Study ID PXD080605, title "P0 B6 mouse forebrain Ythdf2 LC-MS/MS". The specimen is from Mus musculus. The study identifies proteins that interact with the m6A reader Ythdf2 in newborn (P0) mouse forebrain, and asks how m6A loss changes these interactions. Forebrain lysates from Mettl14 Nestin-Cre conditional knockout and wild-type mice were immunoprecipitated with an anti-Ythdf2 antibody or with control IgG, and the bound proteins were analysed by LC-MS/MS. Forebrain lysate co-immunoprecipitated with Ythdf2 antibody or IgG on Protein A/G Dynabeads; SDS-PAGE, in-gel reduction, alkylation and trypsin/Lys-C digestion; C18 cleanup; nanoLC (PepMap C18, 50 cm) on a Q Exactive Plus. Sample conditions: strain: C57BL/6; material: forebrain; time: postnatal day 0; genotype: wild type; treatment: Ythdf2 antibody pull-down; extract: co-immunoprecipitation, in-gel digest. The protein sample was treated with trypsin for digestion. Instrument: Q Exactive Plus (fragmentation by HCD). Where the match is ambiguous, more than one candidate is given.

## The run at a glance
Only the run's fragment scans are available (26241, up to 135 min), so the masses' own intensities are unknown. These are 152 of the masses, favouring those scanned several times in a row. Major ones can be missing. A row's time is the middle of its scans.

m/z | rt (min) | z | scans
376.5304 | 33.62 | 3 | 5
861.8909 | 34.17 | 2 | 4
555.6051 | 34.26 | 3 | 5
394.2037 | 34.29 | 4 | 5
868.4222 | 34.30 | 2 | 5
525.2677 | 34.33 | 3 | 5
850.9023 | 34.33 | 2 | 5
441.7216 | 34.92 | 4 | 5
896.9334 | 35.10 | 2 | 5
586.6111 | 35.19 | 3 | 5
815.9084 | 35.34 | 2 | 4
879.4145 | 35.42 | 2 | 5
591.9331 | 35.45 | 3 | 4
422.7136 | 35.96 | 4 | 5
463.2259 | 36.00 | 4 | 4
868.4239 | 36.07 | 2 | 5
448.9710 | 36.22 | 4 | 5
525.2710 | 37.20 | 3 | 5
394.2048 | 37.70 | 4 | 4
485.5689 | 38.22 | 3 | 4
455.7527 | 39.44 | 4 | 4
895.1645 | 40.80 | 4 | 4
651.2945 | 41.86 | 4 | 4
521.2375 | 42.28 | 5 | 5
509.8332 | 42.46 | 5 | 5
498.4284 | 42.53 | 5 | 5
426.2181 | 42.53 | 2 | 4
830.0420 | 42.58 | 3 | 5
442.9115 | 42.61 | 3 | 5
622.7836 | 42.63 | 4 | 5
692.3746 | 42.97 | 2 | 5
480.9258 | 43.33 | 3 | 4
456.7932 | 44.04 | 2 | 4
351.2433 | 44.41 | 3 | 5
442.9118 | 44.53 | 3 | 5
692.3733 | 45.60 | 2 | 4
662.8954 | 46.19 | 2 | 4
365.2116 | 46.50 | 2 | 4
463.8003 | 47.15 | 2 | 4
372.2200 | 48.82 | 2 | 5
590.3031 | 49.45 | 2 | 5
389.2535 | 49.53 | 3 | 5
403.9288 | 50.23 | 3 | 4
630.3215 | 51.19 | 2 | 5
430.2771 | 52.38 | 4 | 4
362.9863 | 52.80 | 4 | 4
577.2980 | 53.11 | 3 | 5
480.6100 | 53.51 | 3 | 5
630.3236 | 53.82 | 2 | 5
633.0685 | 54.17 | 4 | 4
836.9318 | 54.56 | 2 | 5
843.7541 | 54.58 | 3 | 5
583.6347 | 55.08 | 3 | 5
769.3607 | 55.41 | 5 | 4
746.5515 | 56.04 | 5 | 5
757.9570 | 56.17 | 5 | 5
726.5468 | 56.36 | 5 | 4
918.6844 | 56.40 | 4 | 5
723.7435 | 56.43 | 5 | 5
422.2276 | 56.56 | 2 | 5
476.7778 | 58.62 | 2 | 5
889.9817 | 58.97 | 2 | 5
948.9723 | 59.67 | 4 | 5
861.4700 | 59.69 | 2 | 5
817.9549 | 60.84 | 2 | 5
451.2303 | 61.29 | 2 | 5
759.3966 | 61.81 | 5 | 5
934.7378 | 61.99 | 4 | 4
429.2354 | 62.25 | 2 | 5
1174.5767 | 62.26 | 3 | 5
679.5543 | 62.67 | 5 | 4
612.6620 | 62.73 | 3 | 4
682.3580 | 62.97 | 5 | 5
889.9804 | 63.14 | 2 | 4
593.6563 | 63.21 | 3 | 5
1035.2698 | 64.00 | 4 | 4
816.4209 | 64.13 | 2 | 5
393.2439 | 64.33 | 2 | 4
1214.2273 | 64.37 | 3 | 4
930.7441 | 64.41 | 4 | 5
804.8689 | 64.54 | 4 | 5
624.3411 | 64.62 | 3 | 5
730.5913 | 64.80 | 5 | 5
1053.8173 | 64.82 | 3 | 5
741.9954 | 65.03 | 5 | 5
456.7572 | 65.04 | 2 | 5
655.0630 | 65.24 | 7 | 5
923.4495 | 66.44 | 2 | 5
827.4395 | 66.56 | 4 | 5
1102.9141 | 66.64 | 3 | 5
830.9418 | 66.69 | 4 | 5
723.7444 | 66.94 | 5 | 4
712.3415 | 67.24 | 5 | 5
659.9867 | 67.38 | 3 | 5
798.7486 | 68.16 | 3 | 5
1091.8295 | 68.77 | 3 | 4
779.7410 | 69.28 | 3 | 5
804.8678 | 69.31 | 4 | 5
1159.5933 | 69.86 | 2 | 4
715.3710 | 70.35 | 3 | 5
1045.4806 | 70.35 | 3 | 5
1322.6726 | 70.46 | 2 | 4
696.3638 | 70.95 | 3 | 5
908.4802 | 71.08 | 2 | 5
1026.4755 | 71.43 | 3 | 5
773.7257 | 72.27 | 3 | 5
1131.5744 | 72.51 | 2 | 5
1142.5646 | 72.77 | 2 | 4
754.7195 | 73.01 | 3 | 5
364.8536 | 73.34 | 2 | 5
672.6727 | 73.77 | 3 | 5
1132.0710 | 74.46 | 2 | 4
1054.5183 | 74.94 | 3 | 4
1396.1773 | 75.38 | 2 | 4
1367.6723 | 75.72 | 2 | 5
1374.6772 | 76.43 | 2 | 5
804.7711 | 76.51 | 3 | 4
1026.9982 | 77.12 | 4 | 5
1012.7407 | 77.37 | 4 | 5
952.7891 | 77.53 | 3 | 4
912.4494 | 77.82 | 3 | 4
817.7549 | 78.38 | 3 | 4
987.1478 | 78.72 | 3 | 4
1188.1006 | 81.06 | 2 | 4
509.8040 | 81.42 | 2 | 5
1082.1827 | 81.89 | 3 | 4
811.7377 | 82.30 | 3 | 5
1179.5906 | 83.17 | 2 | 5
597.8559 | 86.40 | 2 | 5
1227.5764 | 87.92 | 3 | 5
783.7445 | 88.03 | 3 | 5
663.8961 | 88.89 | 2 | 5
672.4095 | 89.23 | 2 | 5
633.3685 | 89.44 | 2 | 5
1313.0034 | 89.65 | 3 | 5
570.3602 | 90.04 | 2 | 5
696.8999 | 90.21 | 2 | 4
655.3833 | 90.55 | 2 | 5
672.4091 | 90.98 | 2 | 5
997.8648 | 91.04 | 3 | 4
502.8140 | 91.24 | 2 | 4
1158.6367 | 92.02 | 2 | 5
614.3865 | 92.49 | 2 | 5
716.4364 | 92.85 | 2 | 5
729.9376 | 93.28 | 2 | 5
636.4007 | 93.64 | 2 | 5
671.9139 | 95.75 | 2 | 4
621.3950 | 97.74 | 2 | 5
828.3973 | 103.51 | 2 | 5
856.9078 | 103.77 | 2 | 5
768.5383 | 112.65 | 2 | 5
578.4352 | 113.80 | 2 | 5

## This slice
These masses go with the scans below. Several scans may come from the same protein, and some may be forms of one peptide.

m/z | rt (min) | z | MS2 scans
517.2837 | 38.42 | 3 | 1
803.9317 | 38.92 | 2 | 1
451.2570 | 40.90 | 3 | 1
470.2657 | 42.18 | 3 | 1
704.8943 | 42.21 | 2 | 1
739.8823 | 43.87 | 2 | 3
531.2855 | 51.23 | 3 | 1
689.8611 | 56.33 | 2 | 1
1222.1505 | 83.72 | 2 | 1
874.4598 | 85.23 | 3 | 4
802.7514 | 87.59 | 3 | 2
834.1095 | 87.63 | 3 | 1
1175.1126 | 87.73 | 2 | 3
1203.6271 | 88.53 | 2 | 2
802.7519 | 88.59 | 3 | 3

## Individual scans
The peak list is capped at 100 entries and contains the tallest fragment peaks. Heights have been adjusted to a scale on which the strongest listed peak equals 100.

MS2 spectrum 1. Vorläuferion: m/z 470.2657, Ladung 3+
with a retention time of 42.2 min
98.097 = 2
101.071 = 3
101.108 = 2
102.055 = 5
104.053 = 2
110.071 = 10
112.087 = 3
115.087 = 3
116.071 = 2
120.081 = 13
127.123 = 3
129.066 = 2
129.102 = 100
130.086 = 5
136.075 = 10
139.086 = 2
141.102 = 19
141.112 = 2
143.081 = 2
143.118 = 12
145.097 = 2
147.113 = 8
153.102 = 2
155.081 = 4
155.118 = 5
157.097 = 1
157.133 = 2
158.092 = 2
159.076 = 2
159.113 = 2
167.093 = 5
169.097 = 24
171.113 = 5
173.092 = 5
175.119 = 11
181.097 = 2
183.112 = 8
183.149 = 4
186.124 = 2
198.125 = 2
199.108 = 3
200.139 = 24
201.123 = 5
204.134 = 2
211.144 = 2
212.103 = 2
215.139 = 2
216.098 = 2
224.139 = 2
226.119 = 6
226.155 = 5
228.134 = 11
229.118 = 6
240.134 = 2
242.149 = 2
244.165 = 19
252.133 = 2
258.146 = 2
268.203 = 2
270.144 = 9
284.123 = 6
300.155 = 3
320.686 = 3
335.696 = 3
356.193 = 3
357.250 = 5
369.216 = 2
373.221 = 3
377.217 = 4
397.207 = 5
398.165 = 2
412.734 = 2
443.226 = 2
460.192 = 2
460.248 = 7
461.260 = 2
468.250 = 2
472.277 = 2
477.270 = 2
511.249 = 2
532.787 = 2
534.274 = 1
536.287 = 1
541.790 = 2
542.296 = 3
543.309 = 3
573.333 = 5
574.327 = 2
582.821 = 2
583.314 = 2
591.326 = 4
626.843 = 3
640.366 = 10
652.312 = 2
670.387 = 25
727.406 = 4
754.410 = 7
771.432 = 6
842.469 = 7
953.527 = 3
Ranked matches:
- (cam)-VAVEAKNPADLPK	85%
Protein: Elongation factor 2 (Eef2, P58252)
Annotation:
129.102 → a1
200.139 → a2
244.165 → y2
228.134 → b2
640.366 → y6
147.113 → y1
460.248 → b9-H2O 2+
754.410 → y7
284.123 → internal-PAD
397.207 → internal-PADL
226.155 → y2-H2O
130.086 → y1-NH3
357.250 → y3
102.055 → imm(E)
591.326 → y11 2+
300.155 → internal-AVE
320.686 → y6 2+
543.309 → y5
626.843 → y12 2+
953.527 → y9
472.277 → y4
541.790 → y10 2+
532.787 → y10-H2O 2+
398.165 → internal-NPAD
101.108 → imm(K)
582.821 → y11-NH3 2+
443.226 → internal-EAKN
583.314 → b11 2+
477.270 → y9 2+
157.097 → b1

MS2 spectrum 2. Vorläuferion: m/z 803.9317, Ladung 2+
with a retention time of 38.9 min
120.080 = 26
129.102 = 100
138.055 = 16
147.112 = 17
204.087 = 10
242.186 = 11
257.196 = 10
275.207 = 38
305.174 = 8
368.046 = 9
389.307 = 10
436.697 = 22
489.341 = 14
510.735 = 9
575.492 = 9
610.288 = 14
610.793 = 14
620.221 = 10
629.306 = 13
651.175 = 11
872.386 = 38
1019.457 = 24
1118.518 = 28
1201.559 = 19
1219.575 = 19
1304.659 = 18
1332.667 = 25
Ranked matches:
- RTNAE(cam)NEFVTIKK	35%
- (cam)-RTNAENEFVTIKK	25%
The fragments leave the site open.
Protein: Keratin, type II cytoskeletal 1 (KRT1, P04264, Homo sapiens) (or a close relative), a common contaminant, if the peptide is right
Annotation for the leading candidate:
129.102 → y1-H2O
275.207 → y2
872.386 → b7
1118.518 → b9
120.080 → imm(F)
1332.667 → b11
1019.457 → b8
436.697 → b7 2+
1219.575 → b10
1201.559 → b10-H2O
1304.659 → a11
147.112 → y1
610.793 → b10 2+ iso1
610.288 → b10 2+
489.341 → y4
629.306 → b5
242.186 → internal-IK
257.196 → y2-H2O

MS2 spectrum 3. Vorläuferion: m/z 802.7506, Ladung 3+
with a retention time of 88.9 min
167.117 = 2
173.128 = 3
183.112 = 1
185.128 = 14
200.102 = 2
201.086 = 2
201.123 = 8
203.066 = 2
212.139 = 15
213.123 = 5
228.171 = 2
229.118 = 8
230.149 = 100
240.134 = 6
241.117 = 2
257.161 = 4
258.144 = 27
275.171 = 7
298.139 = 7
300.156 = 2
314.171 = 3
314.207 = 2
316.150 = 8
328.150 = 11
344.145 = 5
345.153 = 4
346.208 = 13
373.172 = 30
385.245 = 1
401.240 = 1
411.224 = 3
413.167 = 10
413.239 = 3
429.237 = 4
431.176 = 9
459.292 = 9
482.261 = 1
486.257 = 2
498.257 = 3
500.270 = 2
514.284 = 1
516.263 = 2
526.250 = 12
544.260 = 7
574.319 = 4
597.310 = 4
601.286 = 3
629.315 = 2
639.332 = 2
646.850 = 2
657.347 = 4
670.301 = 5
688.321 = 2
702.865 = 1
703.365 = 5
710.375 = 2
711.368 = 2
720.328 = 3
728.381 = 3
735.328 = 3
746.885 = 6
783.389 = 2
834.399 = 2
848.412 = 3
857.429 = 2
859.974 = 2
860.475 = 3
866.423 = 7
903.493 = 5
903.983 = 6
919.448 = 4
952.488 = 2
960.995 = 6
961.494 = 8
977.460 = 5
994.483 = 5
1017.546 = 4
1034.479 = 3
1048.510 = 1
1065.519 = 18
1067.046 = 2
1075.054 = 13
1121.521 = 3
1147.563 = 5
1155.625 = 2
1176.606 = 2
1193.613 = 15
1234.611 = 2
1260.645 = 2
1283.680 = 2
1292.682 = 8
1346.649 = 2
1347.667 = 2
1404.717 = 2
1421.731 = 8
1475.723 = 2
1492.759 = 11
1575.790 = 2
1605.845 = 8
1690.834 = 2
Ranked matches:
- (cam)-SLDLDSIIAEVKAQYEDIAQK	65%
Protein: Keratin, type II cytoskeletal 1 (KRT1, P04264, Homo sapiens) (or a close relative), a common contaminant, if the peptide is right
Annotation:
230.149 → y4 2+
373.172 → b3
258.144 → b2
1065.519 → y9
1193.613 → y10
185.128 → internal-IA
346.208 → y3
1075.054 → y19 2+
1492.759 → y13
459.292 → y4
431.176 → internal-DLDS
201.123 → internal-SI
961.494 → y17 2+ iso1
1292.682 → y11
229.118 → internal-LD
316.150 → internal-LDS
1605.845 → y14
1421.731 → y12
866.423 → y7
275.171 → y2
298.139 → internal-LDS-H2O
240.134 → b2-H2O
960.995 → y17 2+
746.885 → y13 2+
344.145 → internal-DLD
703.365 → y6
977.460 → y8-NH3
903.493 → y16 2+
994.483 → y8
670.301 → b6-H2O
574.319 → y5
1017.546 → y18 2+
257.161 → y2-H2O
429.237 → internal-LDSI
597.310 → y10 2+
314.171 → internal-IAE
413.239 → internal-IAEV
173.128 → internal-SI-CO
848.412 → y7-H2O
860.475 → y15 2+ iso1
601.286 → b5
200.102 → internal-AQ
300.156 → internal-AEV
646.850 → y11 2+
688.321 → b6
314.207 → internal-SII
228.171 → internal-VK
783.389 → b7-H2O
859.974 → y15 2+
201.086 → internal-AE
203.066 → internal-DS
711.368 → y12 2+
1475.723 → y13-NH3
486.257 → b4
952.488 → y17-NH3 2+
385.245 → internal-SIIA
183.112 → internal-SI-H2O

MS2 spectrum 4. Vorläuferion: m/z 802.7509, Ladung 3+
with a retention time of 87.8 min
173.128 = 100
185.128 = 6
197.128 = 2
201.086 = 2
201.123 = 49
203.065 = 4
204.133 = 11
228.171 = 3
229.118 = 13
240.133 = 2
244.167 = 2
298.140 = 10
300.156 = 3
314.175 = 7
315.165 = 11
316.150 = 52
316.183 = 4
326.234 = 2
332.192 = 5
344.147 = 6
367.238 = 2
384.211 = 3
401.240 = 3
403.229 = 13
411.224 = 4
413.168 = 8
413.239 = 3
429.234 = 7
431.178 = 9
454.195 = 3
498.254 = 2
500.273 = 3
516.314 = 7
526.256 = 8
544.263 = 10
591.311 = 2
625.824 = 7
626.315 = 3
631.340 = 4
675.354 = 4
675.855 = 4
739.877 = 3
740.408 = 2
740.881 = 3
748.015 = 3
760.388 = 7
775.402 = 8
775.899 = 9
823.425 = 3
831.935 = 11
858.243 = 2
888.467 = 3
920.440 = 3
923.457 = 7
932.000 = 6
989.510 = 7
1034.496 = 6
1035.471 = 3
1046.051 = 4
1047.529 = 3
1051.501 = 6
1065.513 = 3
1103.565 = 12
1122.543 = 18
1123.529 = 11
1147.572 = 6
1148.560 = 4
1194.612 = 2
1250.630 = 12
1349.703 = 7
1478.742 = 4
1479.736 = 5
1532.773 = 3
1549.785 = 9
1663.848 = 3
Ranked matches: no confident match

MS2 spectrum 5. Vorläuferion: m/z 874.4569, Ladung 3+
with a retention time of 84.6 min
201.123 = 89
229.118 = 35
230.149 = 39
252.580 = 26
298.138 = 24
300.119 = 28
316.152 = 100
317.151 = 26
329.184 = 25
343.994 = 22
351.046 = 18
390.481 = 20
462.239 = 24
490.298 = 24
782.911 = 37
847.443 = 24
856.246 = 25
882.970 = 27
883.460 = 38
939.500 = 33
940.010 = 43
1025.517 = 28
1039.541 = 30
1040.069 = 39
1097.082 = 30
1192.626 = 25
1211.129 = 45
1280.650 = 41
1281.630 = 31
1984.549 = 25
Ranked matches:
- SLDLDSIIAE(cam)VKAQYEDIAQKSK	20%
- SLDLDSIIAEVK(cam)AQYEDIAQKSK	15%
The fragments leave the site open.
Protein: Keratin, type II cytoskeletal 1 (KRT1, P04264, Homo sapiens) (or a close relative), a common contaminant, if the peptide is right
Annotation for the leading candidate:
316.152 → b3
201.123 → b2
1211.129 → y21 2+
940.010 → y16 2+ iso1
1280.650 → y11
229.118 → internal-LD
939.500 → y16 2+
1097.082 → y19 2+
882.970 → y15 2+
298.138 → b3-H2O
847.443 → y14 2+
490.298 → y4

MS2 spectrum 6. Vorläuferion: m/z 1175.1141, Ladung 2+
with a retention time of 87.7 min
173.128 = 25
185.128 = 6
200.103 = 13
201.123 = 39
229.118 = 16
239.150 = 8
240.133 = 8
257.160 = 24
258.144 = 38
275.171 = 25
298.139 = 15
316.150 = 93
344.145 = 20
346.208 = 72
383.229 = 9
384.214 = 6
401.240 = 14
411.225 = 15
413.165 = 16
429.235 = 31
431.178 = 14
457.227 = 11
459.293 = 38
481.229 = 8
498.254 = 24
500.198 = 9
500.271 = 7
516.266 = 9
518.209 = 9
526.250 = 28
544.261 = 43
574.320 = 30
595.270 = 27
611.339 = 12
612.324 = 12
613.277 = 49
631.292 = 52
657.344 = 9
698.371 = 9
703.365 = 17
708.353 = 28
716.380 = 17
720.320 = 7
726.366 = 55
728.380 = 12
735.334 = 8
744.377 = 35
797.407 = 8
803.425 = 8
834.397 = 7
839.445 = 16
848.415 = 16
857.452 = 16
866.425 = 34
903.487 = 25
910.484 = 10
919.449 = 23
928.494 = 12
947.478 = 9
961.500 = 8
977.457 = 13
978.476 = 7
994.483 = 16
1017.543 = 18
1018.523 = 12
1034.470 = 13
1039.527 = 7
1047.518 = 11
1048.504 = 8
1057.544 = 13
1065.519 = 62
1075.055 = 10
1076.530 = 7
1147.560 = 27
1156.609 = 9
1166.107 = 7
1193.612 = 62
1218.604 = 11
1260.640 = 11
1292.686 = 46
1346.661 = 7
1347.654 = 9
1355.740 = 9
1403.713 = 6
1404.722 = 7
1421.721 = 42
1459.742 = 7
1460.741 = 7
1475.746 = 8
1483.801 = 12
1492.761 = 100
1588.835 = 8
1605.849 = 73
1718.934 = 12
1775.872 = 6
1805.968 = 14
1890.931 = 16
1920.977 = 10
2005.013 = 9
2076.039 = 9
Ranked matches:
- SLDLDSIIAEVKAQYEDIAQK	99%
Protein: Keratin, type II cytoskeletal 1 (KRT1, P04264, Homo sapiens) (or a close relative), a common contaminant
Annotation:
1492.761 → y13
316.150 → b3
1605.849 → y14
346.208 → y3
1193.612 → y10
1065.519 → y9
726.366 → b7-H2O
631.292 → b6
613.277 → b6-H2O
1292.686 → y11
544.261 → b5
1421.721 → y12
201.123 → b2
459.293 → y4
258.144 → y2-NH3
744.377 → b7
866.425 → y7
429.235 → b4
574.320 → y5
526.250 → b5-H2O
173.128 → a2
903.487 → y16 2+
275.171 → y2
257.160 → y2-H2O
344.145 → internal-DLD
1017.543 → y18 2+
716.380 → a7
703.365 → y6
994.483 → y8
848.415 → y7-H2O
857.452 → b8
229.118 → internal-LD
839.445 → b8-H2O
1890.931 → b17
298.139 → b3-H2O
411.225 → b4-H2O
401.240 → a4
1805.968 → y16
431.178 → internal-DLDS
200.103 → internal-AQ
977.457 → y8-NH3
1057.544 → b10
1718.934 → y15
1483.801 → b14
928.494 → b9
1047.518 → y9-H2O
457.227 → internal-LDLD
1920.977 → y17
910.484 → b9-H2O
1075.055 → y19 2+
1355.740 → b13
516.266 → a5
1156.609 → b11
1588.835 → y14-NH3
803.425 → y14 2+
1475.746 → y13-NH3
1048.504 → y9-NH3
1039.527 → b10-H2O
1404.722 → y12-H2O iso1
1166.107 → parent-H2O 2+
1403.713 → y12-H2O
185.128 → internal-IA

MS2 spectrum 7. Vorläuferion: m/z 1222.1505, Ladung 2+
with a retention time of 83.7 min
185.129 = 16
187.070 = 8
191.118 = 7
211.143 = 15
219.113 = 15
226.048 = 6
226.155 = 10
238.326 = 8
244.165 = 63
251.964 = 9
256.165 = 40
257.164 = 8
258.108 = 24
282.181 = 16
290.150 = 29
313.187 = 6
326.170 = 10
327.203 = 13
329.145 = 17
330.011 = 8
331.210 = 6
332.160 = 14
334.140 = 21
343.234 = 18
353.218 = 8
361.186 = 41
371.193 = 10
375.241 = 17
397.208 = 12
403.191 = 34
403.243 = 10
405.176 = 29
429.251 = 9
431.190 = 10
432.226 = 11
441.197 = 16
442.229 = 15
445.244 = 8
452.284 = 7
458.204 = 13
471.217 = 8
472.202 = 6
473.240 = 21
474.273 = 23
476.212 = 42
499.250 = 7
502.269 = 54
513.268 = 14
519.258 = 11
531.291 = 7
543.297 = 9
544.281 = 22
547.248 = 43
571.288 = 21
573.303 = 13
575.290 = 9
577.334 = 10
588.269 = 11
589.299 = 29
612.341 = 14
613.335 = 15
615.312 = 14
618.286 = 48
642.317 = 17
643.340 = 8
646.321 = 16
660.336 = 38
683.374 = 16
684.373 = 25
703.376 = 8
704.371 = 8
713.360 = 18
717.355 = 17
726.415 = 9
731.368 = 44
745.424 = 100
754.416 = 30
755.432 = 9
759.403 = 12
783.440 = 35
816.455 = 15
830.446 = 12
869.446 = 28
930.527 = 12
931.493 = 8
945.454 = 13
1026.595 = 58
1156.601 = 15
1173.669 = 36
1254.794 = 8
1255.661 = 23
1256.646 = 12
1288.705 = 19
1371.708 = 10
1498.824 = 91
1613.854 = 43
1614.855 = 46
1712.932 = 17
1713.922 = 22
Ranked matches:
- IAAFADAAVDPIDFPLAPAYAVPK	99%
Protein: Acetyl-CoA acetyltransferase, mitochondrial (Acat1, Q8QZT1)
Annotation:
745.424 → y7
1498.824 → y14
244.165 → y2
1026.595 → y10
502.269 → internal-PAYAV
1614.855 → y15 iso1
731.368 → b8
1613.854 → y15
361.186 → internal-AAFA
256.165 → b3
660.336 → b7
1173.669 → y11
589.299 → b6
290.150 → internal-AAF
405.176 → internal-AFAD
258.108 → internal-ADA
474.273 → b5
1713.922 → y16 iso1
334.140 → internal-FAD
473.240 → internal-PIDF
571.288 → b6-H2O
1288.705 → y12
343.234 → y3
713.360 → b8-H2O
1712.932 → y16
329.145 → internal-ADAA
642.317 → b7-H2O
185.129 → b2
683.374 → internal-PIDFPL
282.181 → internal-PLA
441.197 → internal-DPID
613.335 → internal-PLAPAY
816.455 → y8
1156.601 → y23-H2O 2+
332.160 → internal-PAY
945.454 → b10
830.446 → b9
577.334 → y5
226.155 → y2-H2O
326.170 → internal-DPI
429.251 → internal-FPLA
353.218 → internal-LAPA
703.376 → a8

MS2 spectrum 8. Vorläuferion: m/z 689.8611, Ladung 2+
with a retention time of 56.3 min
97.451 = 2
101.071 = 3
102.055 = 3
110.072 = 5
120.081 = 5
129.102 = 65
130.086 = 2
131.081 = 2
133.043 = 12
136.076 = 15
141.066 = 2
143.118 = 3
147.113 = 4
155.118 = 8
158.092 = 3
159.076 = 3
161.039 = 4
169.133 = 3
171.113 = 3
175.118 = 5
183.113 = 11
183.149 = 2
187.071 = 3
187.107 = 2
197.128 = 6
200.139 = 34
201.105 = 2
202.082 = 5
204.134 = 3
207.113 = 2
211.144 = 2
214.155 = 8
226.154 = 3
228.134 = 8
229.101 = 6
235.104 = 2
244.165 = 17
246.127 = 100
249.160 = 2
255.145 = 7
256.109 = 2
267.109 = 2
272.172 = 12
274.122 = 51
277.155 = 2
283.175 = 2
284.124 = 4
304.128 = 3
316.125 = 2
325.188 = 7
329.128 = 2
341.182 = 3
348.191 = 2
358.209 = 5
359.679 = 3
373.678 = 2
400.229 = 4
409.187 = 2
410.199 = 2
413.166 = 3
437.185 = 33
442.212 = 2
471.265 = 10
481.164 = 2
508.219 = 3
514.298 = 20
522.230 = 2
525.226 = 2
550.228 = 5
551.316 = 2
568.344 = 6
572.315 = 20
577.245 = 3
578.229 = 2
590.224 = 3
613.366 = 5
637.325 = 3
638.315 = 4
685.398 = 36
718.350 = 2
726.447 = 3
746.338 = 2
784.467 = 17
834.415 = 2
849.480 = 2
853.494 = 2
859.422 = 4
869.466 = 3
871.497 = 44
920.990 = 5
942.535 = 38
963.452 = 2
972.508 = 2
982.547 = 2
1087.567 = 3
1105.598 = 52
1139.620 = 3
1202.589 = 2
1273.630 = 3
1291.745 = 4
Ranked matches:
- C(cam)LYASVLTAQPR	99%
Protein: Elongation factor 2 (Eef2, P58252)
Annotation:
246.127 → a2
1105.598 → y10
274.122 → b2
871.497 → y8
942.535 → y9
685.398 → y6
437.185 → b3
572.315 → y5
784.467 → y7
136.076 → imm(Y)
272.172 → y2
133.043 → a1
471.265 → y4
255.145 → y2-NH3
175.118 → y1
400.229 → y3
101.071 → imm(Q)
508.219 → b4
159.076 → internal-AS
577.245 → b5-H2O
158.092 → y1-NH3
409.187 → a3
249.160 → internal-LY-CO
187.107 → internal-SV
256.109 → b2-H2O
277.155 → internal-LY
853.494 → y8-H2O
141.066 → internal-AS-H2O
348.191 → internal-LYA
131.081 → internal-AS-CO

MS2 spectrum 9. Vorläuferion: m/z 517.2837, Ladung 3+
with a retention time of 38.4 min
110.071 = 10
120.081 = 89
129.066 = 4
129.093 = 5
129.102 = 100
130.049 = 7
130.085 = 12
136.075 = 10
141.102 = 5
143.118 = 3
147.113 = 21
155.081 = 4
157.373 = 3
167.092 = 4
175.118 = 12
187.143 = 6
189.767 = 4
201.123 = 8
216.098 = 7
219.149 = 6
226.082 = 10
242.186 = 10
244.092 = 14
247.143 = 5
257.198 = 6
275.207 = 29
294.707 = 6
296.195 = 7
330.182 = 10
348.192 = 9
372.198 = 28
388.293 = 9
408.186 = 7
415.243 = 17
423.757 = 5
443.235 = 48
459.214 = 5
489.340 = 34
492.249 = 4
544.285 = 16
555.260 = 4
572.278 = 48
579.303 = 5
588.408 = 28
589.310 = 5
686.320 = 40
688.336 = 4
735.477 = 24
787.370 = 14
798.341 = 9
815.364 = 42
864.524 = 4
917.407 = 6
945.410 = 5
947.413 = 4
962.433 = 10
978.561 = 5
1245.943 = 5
Ranked matches:
- RTNAENEFVTIKK	99%
Protein: Keratin, type II cytoskeletal 1 (KRT1, P04264, Homo sapiens) (or a close relative), a common contaminant
Annotation:
129.102 → y1-H2O
120.081 → imm(F)
572.278 → b5
443.235 → b4
815.364 → b7
686.320 → b6
489.340 → y4
275.207 → y2
588.408 → y5
372.198 → b3
735.477 → y6
147.113 → y1
415.243 → a4
544.285 → a5
787.370 → a7
244.092 → internal-EN
130.085 → y1-NH3
962.433 → b8
242.186 → internal-IK
330.182 → internal-FVT-H2O
226.082 → internal-EN-H2O
798.341 → b7-NH3
348.192 → internal-FVT
388.293 → y3
201.123 → internal-VT
408.186 → b7 2+
216.098 → internal-TN
219.149 → internal-FV-CO
294.707 → y5 2+
257.198 → y2-H2O
978.561 → y8
423.757 → y7-H2O 2+
945.410 → b8-NH3
247.143 → internal-FV
864.524 → y7

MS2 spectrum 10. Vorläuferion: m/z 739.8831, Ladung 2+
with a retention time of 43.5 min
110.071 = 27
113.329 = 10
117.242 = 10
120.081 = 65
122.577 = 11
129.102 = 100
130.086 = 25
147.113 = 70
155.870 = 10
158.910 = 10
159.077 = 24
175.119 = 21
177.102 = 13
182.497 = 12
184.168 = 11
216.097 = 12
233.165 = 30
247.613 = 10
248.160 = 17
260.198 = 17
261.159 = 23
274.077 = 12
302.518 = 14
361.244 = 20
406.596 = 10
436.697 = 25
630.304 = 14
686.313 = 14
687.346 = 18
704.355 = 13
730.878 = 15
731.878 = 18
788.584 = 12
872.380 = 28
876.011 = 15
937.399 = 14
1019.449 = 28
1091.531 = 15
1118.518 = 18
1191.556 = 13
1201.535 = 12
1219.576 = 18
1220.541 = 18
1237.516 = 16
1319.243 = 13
Ranked matches:
- RTNAENE(cam)FVTIK	45%
- (cam)-RTNAENEFVTIK	20%
- RTNAE(cam)NEFVTIK	10%
The fragments leave the site open.
Protein: Keratin, type II cytoskeletal 1 (KRT1, P04264, Homo sapiens) (or a close relative), a common contaminant, if the peptide is right
Annotation for the leading candidate:
129.102 → y1-H2O
147.113 → y1
120.081 → imm(F)
872.380 → b7
1019.449 → b8
130.086 → y1-NH3
436.697 → b7 2+
361.244 → y3
1118.518 → b9
1219.576 → b10
260.198 → y2
730.878 → parent-H2O 2+
686.313 → b6

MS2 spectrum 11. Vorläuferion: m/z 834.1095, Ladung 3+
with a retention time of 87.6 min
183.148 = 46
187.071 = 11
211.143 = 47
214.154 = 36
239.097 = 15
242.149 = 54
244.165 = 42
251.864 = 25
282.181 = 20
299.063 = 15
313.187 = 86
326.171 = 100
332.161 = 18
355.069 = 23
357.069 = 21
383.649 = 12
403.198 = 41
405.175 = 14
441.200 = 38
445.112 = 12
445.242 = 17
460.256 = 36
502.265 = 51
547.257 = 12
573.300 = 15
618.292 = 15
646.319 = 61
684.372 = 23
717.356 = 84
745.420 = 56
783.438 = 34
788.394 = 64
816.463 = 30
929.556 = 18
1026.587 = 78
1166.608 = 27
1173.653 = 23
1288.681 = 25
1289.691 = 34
Relative to scan 7, this peptide measures about 57.02 Da heavier. Shared peaks include that scan's y2, y7, y8, y10, y11 and y12. Moved by the same mass: that scan's b2 to 242.149, b3 to 313.187, b6 to 646.319, b7 to 717.356, b8 to 788.394.
Ranked matches:
- (cam)-IAAFADAAVDPIDFPLAPAYAVPK	75%
Protein: Acetyl-CoA acetyltransferase, mitochondrial (Acat1, Q8QZT1), if the peptide is right
Annotation:
326.171 → internal-DPI
313.187 → b3
717.356 → b7
1026.587 → y10
788.394 → b8
646.319 → b6
745.420 → y7
242.149 → b2
502.265 → internal-PAYAV
211.143 → internal-PI
183.148 → internal-PI-CO
244.165 → y2
403.198 → internal-APAY
441.200 → internal-DPID
214.154 → a2
460.256 → b4
1289.691 → y12 iso1
816.463 → y8
1288.681 → y12
1173.653 → y11
282.181 → internal-PLA
332.161 → internal-PAY
929.556 → y9
405.175 → internal-AFAD
187.071 → internal-AD

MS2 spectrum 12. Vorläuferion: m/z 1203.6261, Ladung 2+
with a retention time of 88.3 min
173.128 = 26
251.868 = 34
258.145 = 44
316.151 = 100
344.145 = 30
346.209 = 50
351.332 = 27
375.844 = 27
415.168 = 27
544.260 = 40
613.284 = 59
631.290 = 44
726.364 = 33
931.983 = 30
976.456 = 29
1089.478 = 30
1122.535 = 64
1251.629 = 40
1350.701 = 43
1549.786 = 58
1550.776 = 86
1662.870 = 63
Ranked matches:
- SLDLDSIIAEVKAQYE(cam)DIAQK	20%
- SLDLDSIIAEVKAQYED(cam)IAQK	15%
The fragments leave the site open.
Protein: Keratin, type II cytoskeletal 1 (KRT1, P04264, Homo sapiens) (or a close relative), a common contaminant, if the peptide is right
Annotation for the leading candidate:
316.151 → b3
1550.776 → y13 iso1
1122.535 → y9
1662.870 → y14
613.284 → b6-H2O
1549.786 → y13
346.209 → y3
631.290 → b6
258.145 → y2-NH3
544.260 → b5
726.364 → b7-H2O
344.145 → internal-DLD
931.983 → y16 2+
173.128 → a2

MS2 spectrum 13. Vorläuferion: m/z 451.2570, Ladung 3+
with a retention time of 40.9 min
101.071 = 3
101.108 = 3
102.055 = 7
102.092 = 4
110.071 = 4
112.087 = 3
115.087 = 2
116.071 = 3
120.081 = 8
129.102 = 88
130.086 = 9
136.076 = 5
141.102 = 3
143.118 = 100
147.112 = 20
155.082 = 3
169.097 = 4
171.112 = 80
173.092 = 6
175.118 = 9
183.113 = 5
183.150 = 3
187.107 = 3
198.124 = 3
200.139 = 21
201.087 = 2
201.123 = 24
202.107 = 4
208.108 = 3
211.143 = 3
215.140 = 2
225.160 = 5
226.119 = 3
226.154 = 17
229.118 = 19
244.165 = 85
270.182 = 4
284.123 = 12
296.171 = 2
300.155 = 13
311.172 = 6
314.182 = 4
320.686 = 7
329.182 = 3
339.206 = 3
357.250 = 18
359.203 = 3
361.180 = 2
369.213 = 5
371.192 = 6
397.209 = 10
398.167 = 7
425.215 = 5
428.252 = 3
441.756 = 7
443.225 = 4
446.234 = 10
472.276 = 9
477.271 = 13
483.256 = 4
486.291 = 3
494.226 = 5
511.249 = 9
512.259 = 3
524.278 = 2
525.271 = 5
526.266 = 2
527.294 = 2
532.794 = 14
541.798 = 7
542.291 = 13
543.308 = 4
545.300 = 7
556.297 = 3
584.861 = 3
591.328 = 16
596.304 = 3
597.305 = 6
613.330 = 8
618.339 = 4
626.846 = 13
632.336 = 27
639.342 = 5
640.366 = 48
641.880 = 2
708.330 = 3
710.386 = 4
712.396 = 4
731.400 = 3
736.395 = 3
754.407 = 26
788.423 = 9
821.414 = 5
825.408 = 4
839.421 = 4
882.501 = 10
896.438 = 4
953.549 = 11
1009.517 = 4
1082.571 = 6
Compared with scan 1, the neutral mass is about 57.03 Da lighter. The peaks in common include that scan's y5, y6, y6 2+, y7, y9 2+, y10 2+, y11 2+ and y12 2+. Shifted by that mass: that scan's b2 to 171.112.
Ranked matches:
- VAVEAKNPADLPK	99%
Protein: Elongation factor 2 (Eef2, P58252)
Annotation:
143.118 → a2
129.102 → y1-H2O
244.165 → y2
171.112 → b2
640.366 → y6
754.407 → y7
201.123 → internal-VE-CO
200.139 → internal-AK
147.112 → y1
229.118 → internal-VE
357.250 → y3
226.154 → y2-H2O
591.328 → y11 2+
532.794 → y10-H2O 2+
300.155 → internal-AVE
477.271 → y9 2+
626.846 → y12 2+
284.123 → internal-PAD
397.209 → internal-PADL
882.501 → y8
472.276 → y4
130.086 → y1-NH3
320.686 → y6 2+
541.798 → y10 2+
102.055 → imm(E)
398.167 → internal-NPAD
441.756 → y8 2+
311.172 → internal-EAK-H2O
371.192 → internal-AVEA
1082.571 → y10
173.092 → internal-EA-CO
543.308 → y5
270.182 → b3
169.097 → internal-PA
443.225 → internal-EAKN
712.396 → b7
314.182 → internal-AKN
618.339 → y12-NH3 2+
141.102 → internal-PA-CO
101.108 → imm(K)
211.143 → internal-LP
183.150 → internal-LP-CO
329.182 → internal-EAK
428.252 → internal-VEAK
736.395 → y7-H2O
201.087 → internal-EA

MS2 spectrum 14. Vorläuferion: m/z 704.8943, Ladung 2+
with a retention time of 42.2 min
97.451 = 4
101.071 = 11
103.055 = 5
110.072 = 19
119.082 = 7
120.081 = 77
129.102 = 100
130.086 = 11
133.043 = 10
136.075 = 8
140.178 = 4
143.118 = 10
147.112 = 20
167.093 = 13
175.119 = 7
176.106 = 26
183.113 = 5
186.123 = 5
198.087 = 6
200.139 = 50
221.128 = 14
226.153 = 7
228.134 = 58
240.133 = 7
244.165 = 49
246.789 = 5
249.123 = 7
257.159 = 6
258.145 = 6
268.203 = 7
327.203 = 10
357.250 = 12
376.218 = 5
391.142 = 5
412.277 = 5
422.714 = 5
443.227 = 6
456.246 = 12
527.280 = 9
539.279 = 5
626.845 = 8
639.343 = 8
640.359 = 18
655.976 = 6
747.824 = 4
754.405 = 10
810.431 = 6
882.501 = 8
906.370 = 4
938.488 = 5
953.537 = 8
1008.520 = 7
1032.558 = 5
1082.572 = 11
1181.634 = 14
Same neutral mass as scan 1, in a different charge state and at about the same time. Recurring here: scan 1's b2, y1, y2, y3, y6, y7, y9 and y12 2+.
Ranked matches:
- (cam)-VAVEAKNPADLPK	90%
Protein: Elongation factor 2 (Eef2, P58252)
Annotation:
129.102 → a1
228.134 → b2
200.139 → a2
244.165 → y2
147.112 → y1
640.359 → y6
1181.634 → y11
456.246 → b4
357.250 → y3
130.086 → y1-NH3
1082.572 → y10
327.203 → b3
754.405 → y7
527.280 → b5
882.501 → y8
626.845 → y12 2+
953.537 → y9
226.153 → y2-H2O

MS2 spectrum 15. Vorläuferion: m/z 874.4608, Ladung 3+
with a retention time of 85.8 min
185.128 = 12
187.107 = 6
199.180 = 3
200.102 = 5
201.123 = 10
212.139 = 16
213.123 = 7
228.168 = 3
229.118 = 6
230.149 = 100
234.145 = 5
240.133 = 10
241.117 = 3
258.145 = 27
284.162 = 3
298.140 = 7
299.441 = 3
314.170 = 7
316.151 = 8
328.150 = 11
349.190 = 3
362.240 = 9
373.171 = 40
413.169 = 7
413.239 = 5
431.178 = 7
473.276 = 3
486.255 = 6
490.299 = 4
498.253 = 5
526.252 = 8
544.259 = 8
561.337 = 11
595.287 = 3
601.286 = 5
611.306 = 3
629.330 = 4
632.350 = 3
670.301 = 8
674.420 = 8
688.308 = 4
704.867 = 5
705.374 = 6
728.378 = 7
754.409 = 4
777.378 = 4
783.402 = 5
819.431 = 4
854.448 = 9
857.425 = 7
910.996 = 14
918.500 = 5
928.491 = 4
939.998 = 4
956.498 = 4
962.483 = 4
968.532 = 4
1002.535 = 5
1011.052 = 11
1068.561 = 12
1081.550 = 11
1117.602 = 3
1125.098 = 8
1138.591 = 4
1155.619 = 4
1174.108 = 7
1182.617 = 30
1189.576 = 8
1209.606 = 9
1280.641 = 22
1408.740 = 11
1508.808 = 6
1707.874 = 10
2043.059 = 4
Ranked matches:
- (cam)-SLDLDSIIAEVKAQYEDIAQKSK	75%
Protein: Keratin, type II cytoskeletal 1 (KRT1, P04264, Homo sapiens) (or a close relative), a common contaminant, if the peptide is right
Annotation:
230.149 → a2
373.171 → b3
1182.617 → y21 2+
258.145 → b2
1280.641 → y11
910.996 → y16 2+
1068.561 → y19 2+
185.128 → internal-IA
1011.052 → y18 2+
561.337 → y5
1408.740 → y12
1081.550 → y9
240.133 → b2-H2O
201.123 → internal-SI
1707.874 → y15
854.448 → y15 2+
362.240 → y3
1209.606 → y10
316.151 → internal-LDS
1125.098 → y20 2+
670.301 → b6-H2O
674.420 → y6
431.178 → internal-DLDS
314.170 → internal-IAE
1174.108 → y21-NH3 2+
298.140 → internal-LDS-H2O
229.118 → internal-LD
705.374 → y12 2+ iso1
486.255 → b4
234.145 → y2
413.239 → internal-IAEV
601.286 → b5
783.402 → b7-H2O
200.102 → internal-AQ
1002.535 → y18-NH3 2+
704.867 → y12 2+
918.500 → y8
2043.059 → b18-H2O
490.299 → y4
754.409 → y13 2+
688.308 → b6
228.168 → internal-VK
473.276 → y4-NH3

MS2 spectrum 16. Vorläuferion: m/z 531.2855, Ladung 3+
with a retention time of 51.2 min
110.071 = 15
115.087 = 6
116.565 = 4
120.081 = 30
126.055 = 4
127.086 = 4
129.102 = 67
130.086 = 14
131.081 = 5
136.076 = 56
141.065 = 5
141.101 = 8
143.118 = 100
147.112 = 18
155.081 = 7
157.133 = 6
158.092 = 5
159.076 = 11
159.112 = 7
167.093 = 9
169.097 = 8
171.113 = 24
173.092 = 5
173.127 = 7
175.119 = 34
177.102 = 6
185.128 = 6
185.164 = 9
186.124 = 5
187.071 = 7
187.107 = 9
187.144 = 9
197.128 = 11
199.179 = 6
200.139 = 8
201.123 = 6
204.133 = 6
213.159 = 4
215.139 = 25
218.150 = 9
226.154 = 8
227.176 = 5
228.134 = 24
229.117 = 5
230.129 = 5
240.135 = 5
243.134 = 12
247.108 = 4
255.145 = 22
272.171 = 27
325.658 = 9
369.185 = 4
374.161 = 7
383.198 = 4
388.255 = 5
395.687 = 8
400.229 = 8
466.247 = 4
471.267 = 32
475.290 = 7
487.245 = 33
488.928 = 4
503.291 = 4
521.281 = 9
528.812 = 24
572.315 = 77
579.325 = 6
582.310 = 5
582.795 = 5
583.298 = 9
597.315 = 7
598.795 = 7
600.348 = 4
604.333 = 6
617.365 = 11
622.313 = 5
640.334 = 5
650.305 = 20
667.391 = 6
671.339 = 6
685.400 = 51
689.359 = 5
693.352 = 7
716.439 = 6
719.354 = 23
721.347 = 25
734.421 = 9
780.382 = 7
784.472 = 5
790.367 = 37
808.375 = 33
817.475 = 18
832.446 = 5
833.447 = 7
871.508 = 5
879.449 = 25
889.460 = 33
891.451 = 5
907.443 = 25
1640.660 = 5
Compared with scan 8, this peptide measures about 213.13 Da heavier. Shared peaks include scan 8's y1, y2, y3, y4, y5, y6, y7 and y8. Shifted by that mass: scan 8's b2 to 487.245 (b3 here), b3 to 650.305 (b4 here), b4 to 721.347 (b5 here).
Ranked matches:
- (cam)-RC(cam)LYASVLTAQPR	70%
Protein: Elongation factor 2 (Eef2, P58252), if the peptide is right
Annotation:
572.315 → y5
136.076 → imm(Y)
685.400 → y6
790.367 → b6-H2O
175.119 → y1
808.375 → b6
487.245 → b3
471.267 → y4
272.171 → y2
879.449 → a7
907.443 → b7
721.347 → b5
255.145 → y2-NH3
650.305 → b4
325.658 → b4 2+
395.687 → b6-H2O 2+
400.229 → y3
780.382 → a6
693.352 → a5
374.161 → b2
667.391 → y6-H2O
784.472 → y7
158.092 → y1-NH3
871.508 → y8
622.313 → a4
383.198 → y3-NH3

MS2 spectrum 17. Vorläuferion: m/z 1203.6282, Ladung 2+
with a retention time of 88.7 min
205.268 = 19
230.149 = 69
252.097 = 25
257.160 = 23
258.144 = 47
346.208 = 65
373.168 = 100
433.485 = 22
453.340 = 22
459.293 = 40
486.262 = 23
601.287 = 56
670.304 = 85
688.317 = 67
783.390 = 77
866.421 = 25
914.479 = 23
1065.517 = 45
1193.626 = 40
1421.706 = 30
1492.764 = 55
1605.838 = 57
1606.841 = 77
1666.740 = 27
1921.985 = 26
Relative to scan 6, this peptide measures about 57.03 Da heavier. Shared peaks include scan 6's y3, y4, y7, y9, y10, y12, y13 and y14. Shifted by that mass: that scan's b2 to 258.144, b3 to 373.168, b4 to 486.262, b5 to 601.287, b6 to 688.317.
Ranked matches:
- (cam)-SLDLDSIIAEVKAQYEDIAQK	70%
Protein: Keratin, type II cytoskeletal 1 (KRT1, P04264, Homo sapiens) (or a close relative), a common contaminant, if the peptide is right
Annotation:
373.168 → b3
670.304 → b6-H2O
783.390 → b7-H2O
1606.841 → y14 iso1
230.149 → a2
688.317 → b6
346.208 → y3
1605.838 → y14
601.287 → b5
1492.764 → y13
258.144 → b2
1065.517 → y9
1193.626 → y10
459.293 → y4
1421.706 → y12
866.421 → y7
257.160 → y2-H2O
486.262 → b4
914.479 → b8

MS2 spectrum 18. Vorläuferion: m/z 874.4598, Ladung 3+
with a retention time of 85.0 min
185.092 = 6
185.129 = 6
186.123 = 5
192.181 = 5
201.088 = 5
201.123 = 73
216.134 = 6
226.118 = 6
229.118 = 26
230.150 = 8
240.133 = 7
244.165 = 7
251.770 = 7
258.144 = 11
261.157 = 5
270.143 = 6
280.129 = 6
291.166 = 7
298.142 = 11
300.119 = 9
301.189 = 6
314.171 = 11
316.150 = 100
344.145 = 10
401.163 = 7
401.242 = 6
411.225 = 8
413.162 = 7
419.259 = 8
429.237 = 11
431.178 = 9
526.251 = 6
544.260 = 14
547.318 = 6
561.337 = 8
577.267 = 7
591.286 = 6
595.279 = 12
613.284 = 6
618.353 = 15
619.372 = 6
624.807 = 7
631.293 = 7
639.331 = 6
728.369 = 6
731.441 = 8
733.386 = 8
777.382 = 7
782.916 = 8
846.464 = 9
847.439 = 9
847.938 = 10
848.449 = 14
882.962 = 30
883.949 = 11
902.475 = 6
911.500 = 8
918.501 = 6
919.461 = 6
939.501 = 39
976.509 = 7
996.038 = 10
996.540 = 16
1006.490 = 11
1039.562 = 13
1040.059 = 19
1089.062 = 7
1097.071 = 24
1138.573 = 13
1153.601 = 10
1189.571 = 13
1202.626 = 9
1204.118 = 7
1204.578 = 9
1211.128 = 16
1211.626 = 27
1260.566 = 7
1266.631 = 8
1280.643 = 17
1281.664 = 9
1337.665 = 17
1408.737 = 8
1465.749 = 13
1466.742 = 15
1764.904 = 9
Ranked matches:
- SLDLDSIIAEVKAQYEDIAQKSK(cam)	40%
- SLDLDSIIAEVKAQYEDIAQK(cam)SK	30%
The fragments leave the site open.
Protein: Keratin, type II cytoskeletal 1 (KRT1, P04264, Homo sapiens) (or a close relative), a common contaminant, if the peptide is right
Annotation for the leading candidate:
316.150 → b3
201.123 → b2
939.501 → y16 2+
882.962 → y15 2+
1211.626 → y21 2+ iso1
229.118 → internal-LD
1097.071 → y19 2+
1040.059 → y18 2+ iso1
1337.665 → y11
996.540 → y17 2+ iso1
1211.128 → y21 2+
1466.742 → y12 iso1
618.353 → y5
544.260 → b5
1465.749 → y12
1138.573 → y9
1039.562 → y18 2+
429.237 → b4
314.171 → internal-IAE
298.142 → b3-H2O
344.145 → internal-DLD
847.938 → y14 2+ iso1
1153.601 → y20 2+
996.038 → y17 2+
1202.626 → y21-NH3 2+
431.178 → internal-DLDS
1764.904 → y15
846.464 → y7
847.439 → y14 2+
731.441 → y6
733.386 → y12 2+
1266.631 → y10
419.259 → y3
411.225 → b4-H2O
782.916 → y13 2+
291.166 → y2
631.293 → b6
624.807 → y10-H2O 2+
216.134 → internal-KS
613.284 → b6-H2O
185.129 → internal-IA
547.318 → y4
526.251 → b5-H2O
186.123 → y1-H2O
201.088 → internal-AE

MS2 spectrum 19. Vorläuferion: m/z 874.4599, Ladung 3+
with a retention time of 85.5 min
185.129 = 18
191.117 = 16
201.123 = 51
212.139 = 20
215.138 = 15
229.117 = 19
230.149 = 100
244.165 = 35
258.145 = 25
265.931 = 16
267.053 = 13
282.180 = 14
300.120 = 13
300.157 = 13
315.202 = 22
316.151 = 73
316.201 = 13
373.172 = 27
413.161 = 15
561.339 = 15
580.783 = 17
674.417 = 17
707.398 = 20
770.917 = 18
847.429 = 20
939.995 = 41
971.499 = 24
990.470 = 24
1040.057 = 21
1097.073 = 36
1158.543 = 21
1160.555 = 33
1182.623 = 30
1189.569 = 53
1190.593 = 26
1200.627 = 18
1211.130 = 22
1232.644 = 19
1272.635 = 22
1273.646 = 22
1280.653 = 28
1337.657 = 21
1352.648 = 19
Ranked matches:
- SLDLDSIIAE(cam)VKAQYEDIAQKSK	15%
- SLDLD(cam)SIIAEVKAQYEDIAQKSK	10%
- SLDLDSIIAEVK(cam)AQYEDIAQKSK	5%
The fragments leave the site open.
Protein: Keratin, type II cytoskeletal 1 (KRT1, P04264, Homo sapiens) (or a close relative), a common contaminant, if the peptide is right
Annotation for the leading candidate:
316.151 → b3
201.123 → b2
1097.073 → y19 2+
1280.653 → y11
1211.130 → y21 2+
847.429 → y14 2+
770.917 → b14 2+
674.417 → y6
561.339 → y5
300.157 → internal-DIA

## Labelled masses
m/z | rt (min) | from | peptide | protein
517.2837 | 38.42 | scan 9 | RTNAENEFVTIKK | KRT1 of Homo sapiens (or a close relative), a contaminant
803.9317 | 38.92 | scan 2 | RTNAE(cam)NEFVTIKK (only a guess) | KRT1 of Homo sapiens (or a close relative), a contaminant, if the peptide is right
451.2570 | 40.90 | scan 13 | VAVEAKNPADLPK | Eef2
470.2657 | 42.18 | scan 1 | (cam)-VAVEAKNPADLPK | Eef2
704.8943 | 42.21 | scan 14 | (cam)-VAVEAKNPADLPK | Eef2
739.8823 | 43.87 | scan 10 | RTNAENE(cam)FVTIK (only a guess) | KRT1 of Homo sapiens (or a close relative), a contaminant, if the peptide is right
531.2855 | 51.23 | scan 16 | (cam)-RC(cam)LYASVLTAQPR (uncertain) | Eef2, if the peptide is right
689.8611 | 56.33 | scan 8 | C(cam)LYASVLTAQPR | Eef2
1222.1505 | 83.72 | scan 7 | IAAFADAAVDPIDFPLAPAYAVPK | Acat1
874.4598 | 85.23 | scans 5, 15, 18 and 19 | (cam)-SLDLDSIIAEVKAQYEDIAQKSK (uncertain) | KRT1 of Homo sapiens (or a close relative), a contaminant, if the peptide is right
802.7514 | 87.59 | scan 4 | unassigned | -
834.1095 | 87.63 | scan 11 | (cam)-IAAFADAAVDPIDFPLAPAYAVPK (uncertain) | Acat1, if the peptide is right
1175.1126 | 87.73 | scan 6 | SLDLDSIIAEVKAQYEDIAQK | KRT1 of Homo sapiens (or a close relative), a contaminant
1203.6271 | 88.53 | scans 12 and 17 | (cam)-SLDLDSIIAEVKAQYEDIAQK (uncertain) | KRT1 of Homo sapiens (or a close relative), a contaminant, if the peptide is right
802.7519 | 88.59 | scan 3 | (cam)-SLDLDSIIAEVKAQYEDIAQK (uncertain) | KRT1 of Homo sapiens (or a close relative), a contaminant, if the peptide is right

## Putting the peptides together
- Scans 1, 8, 13 and 14: 2 peptides of Elongation factor 2 (Eef2, P58252). These scans cover residues 507-519 and 728-739 of its 858 residues. Scan 16 may belong here too.
- Scans 6 and 9: 2 peptides of Keratin, type II cytoskeletal 1 (KRT1, P04264, Homo sapiens), a common contaminant. These scans cover residues 277-289 and 344-364 of its 644 residues. Scans 2, 3, 5, 10, 12, 15, 17, 18 and 19 may belong here too.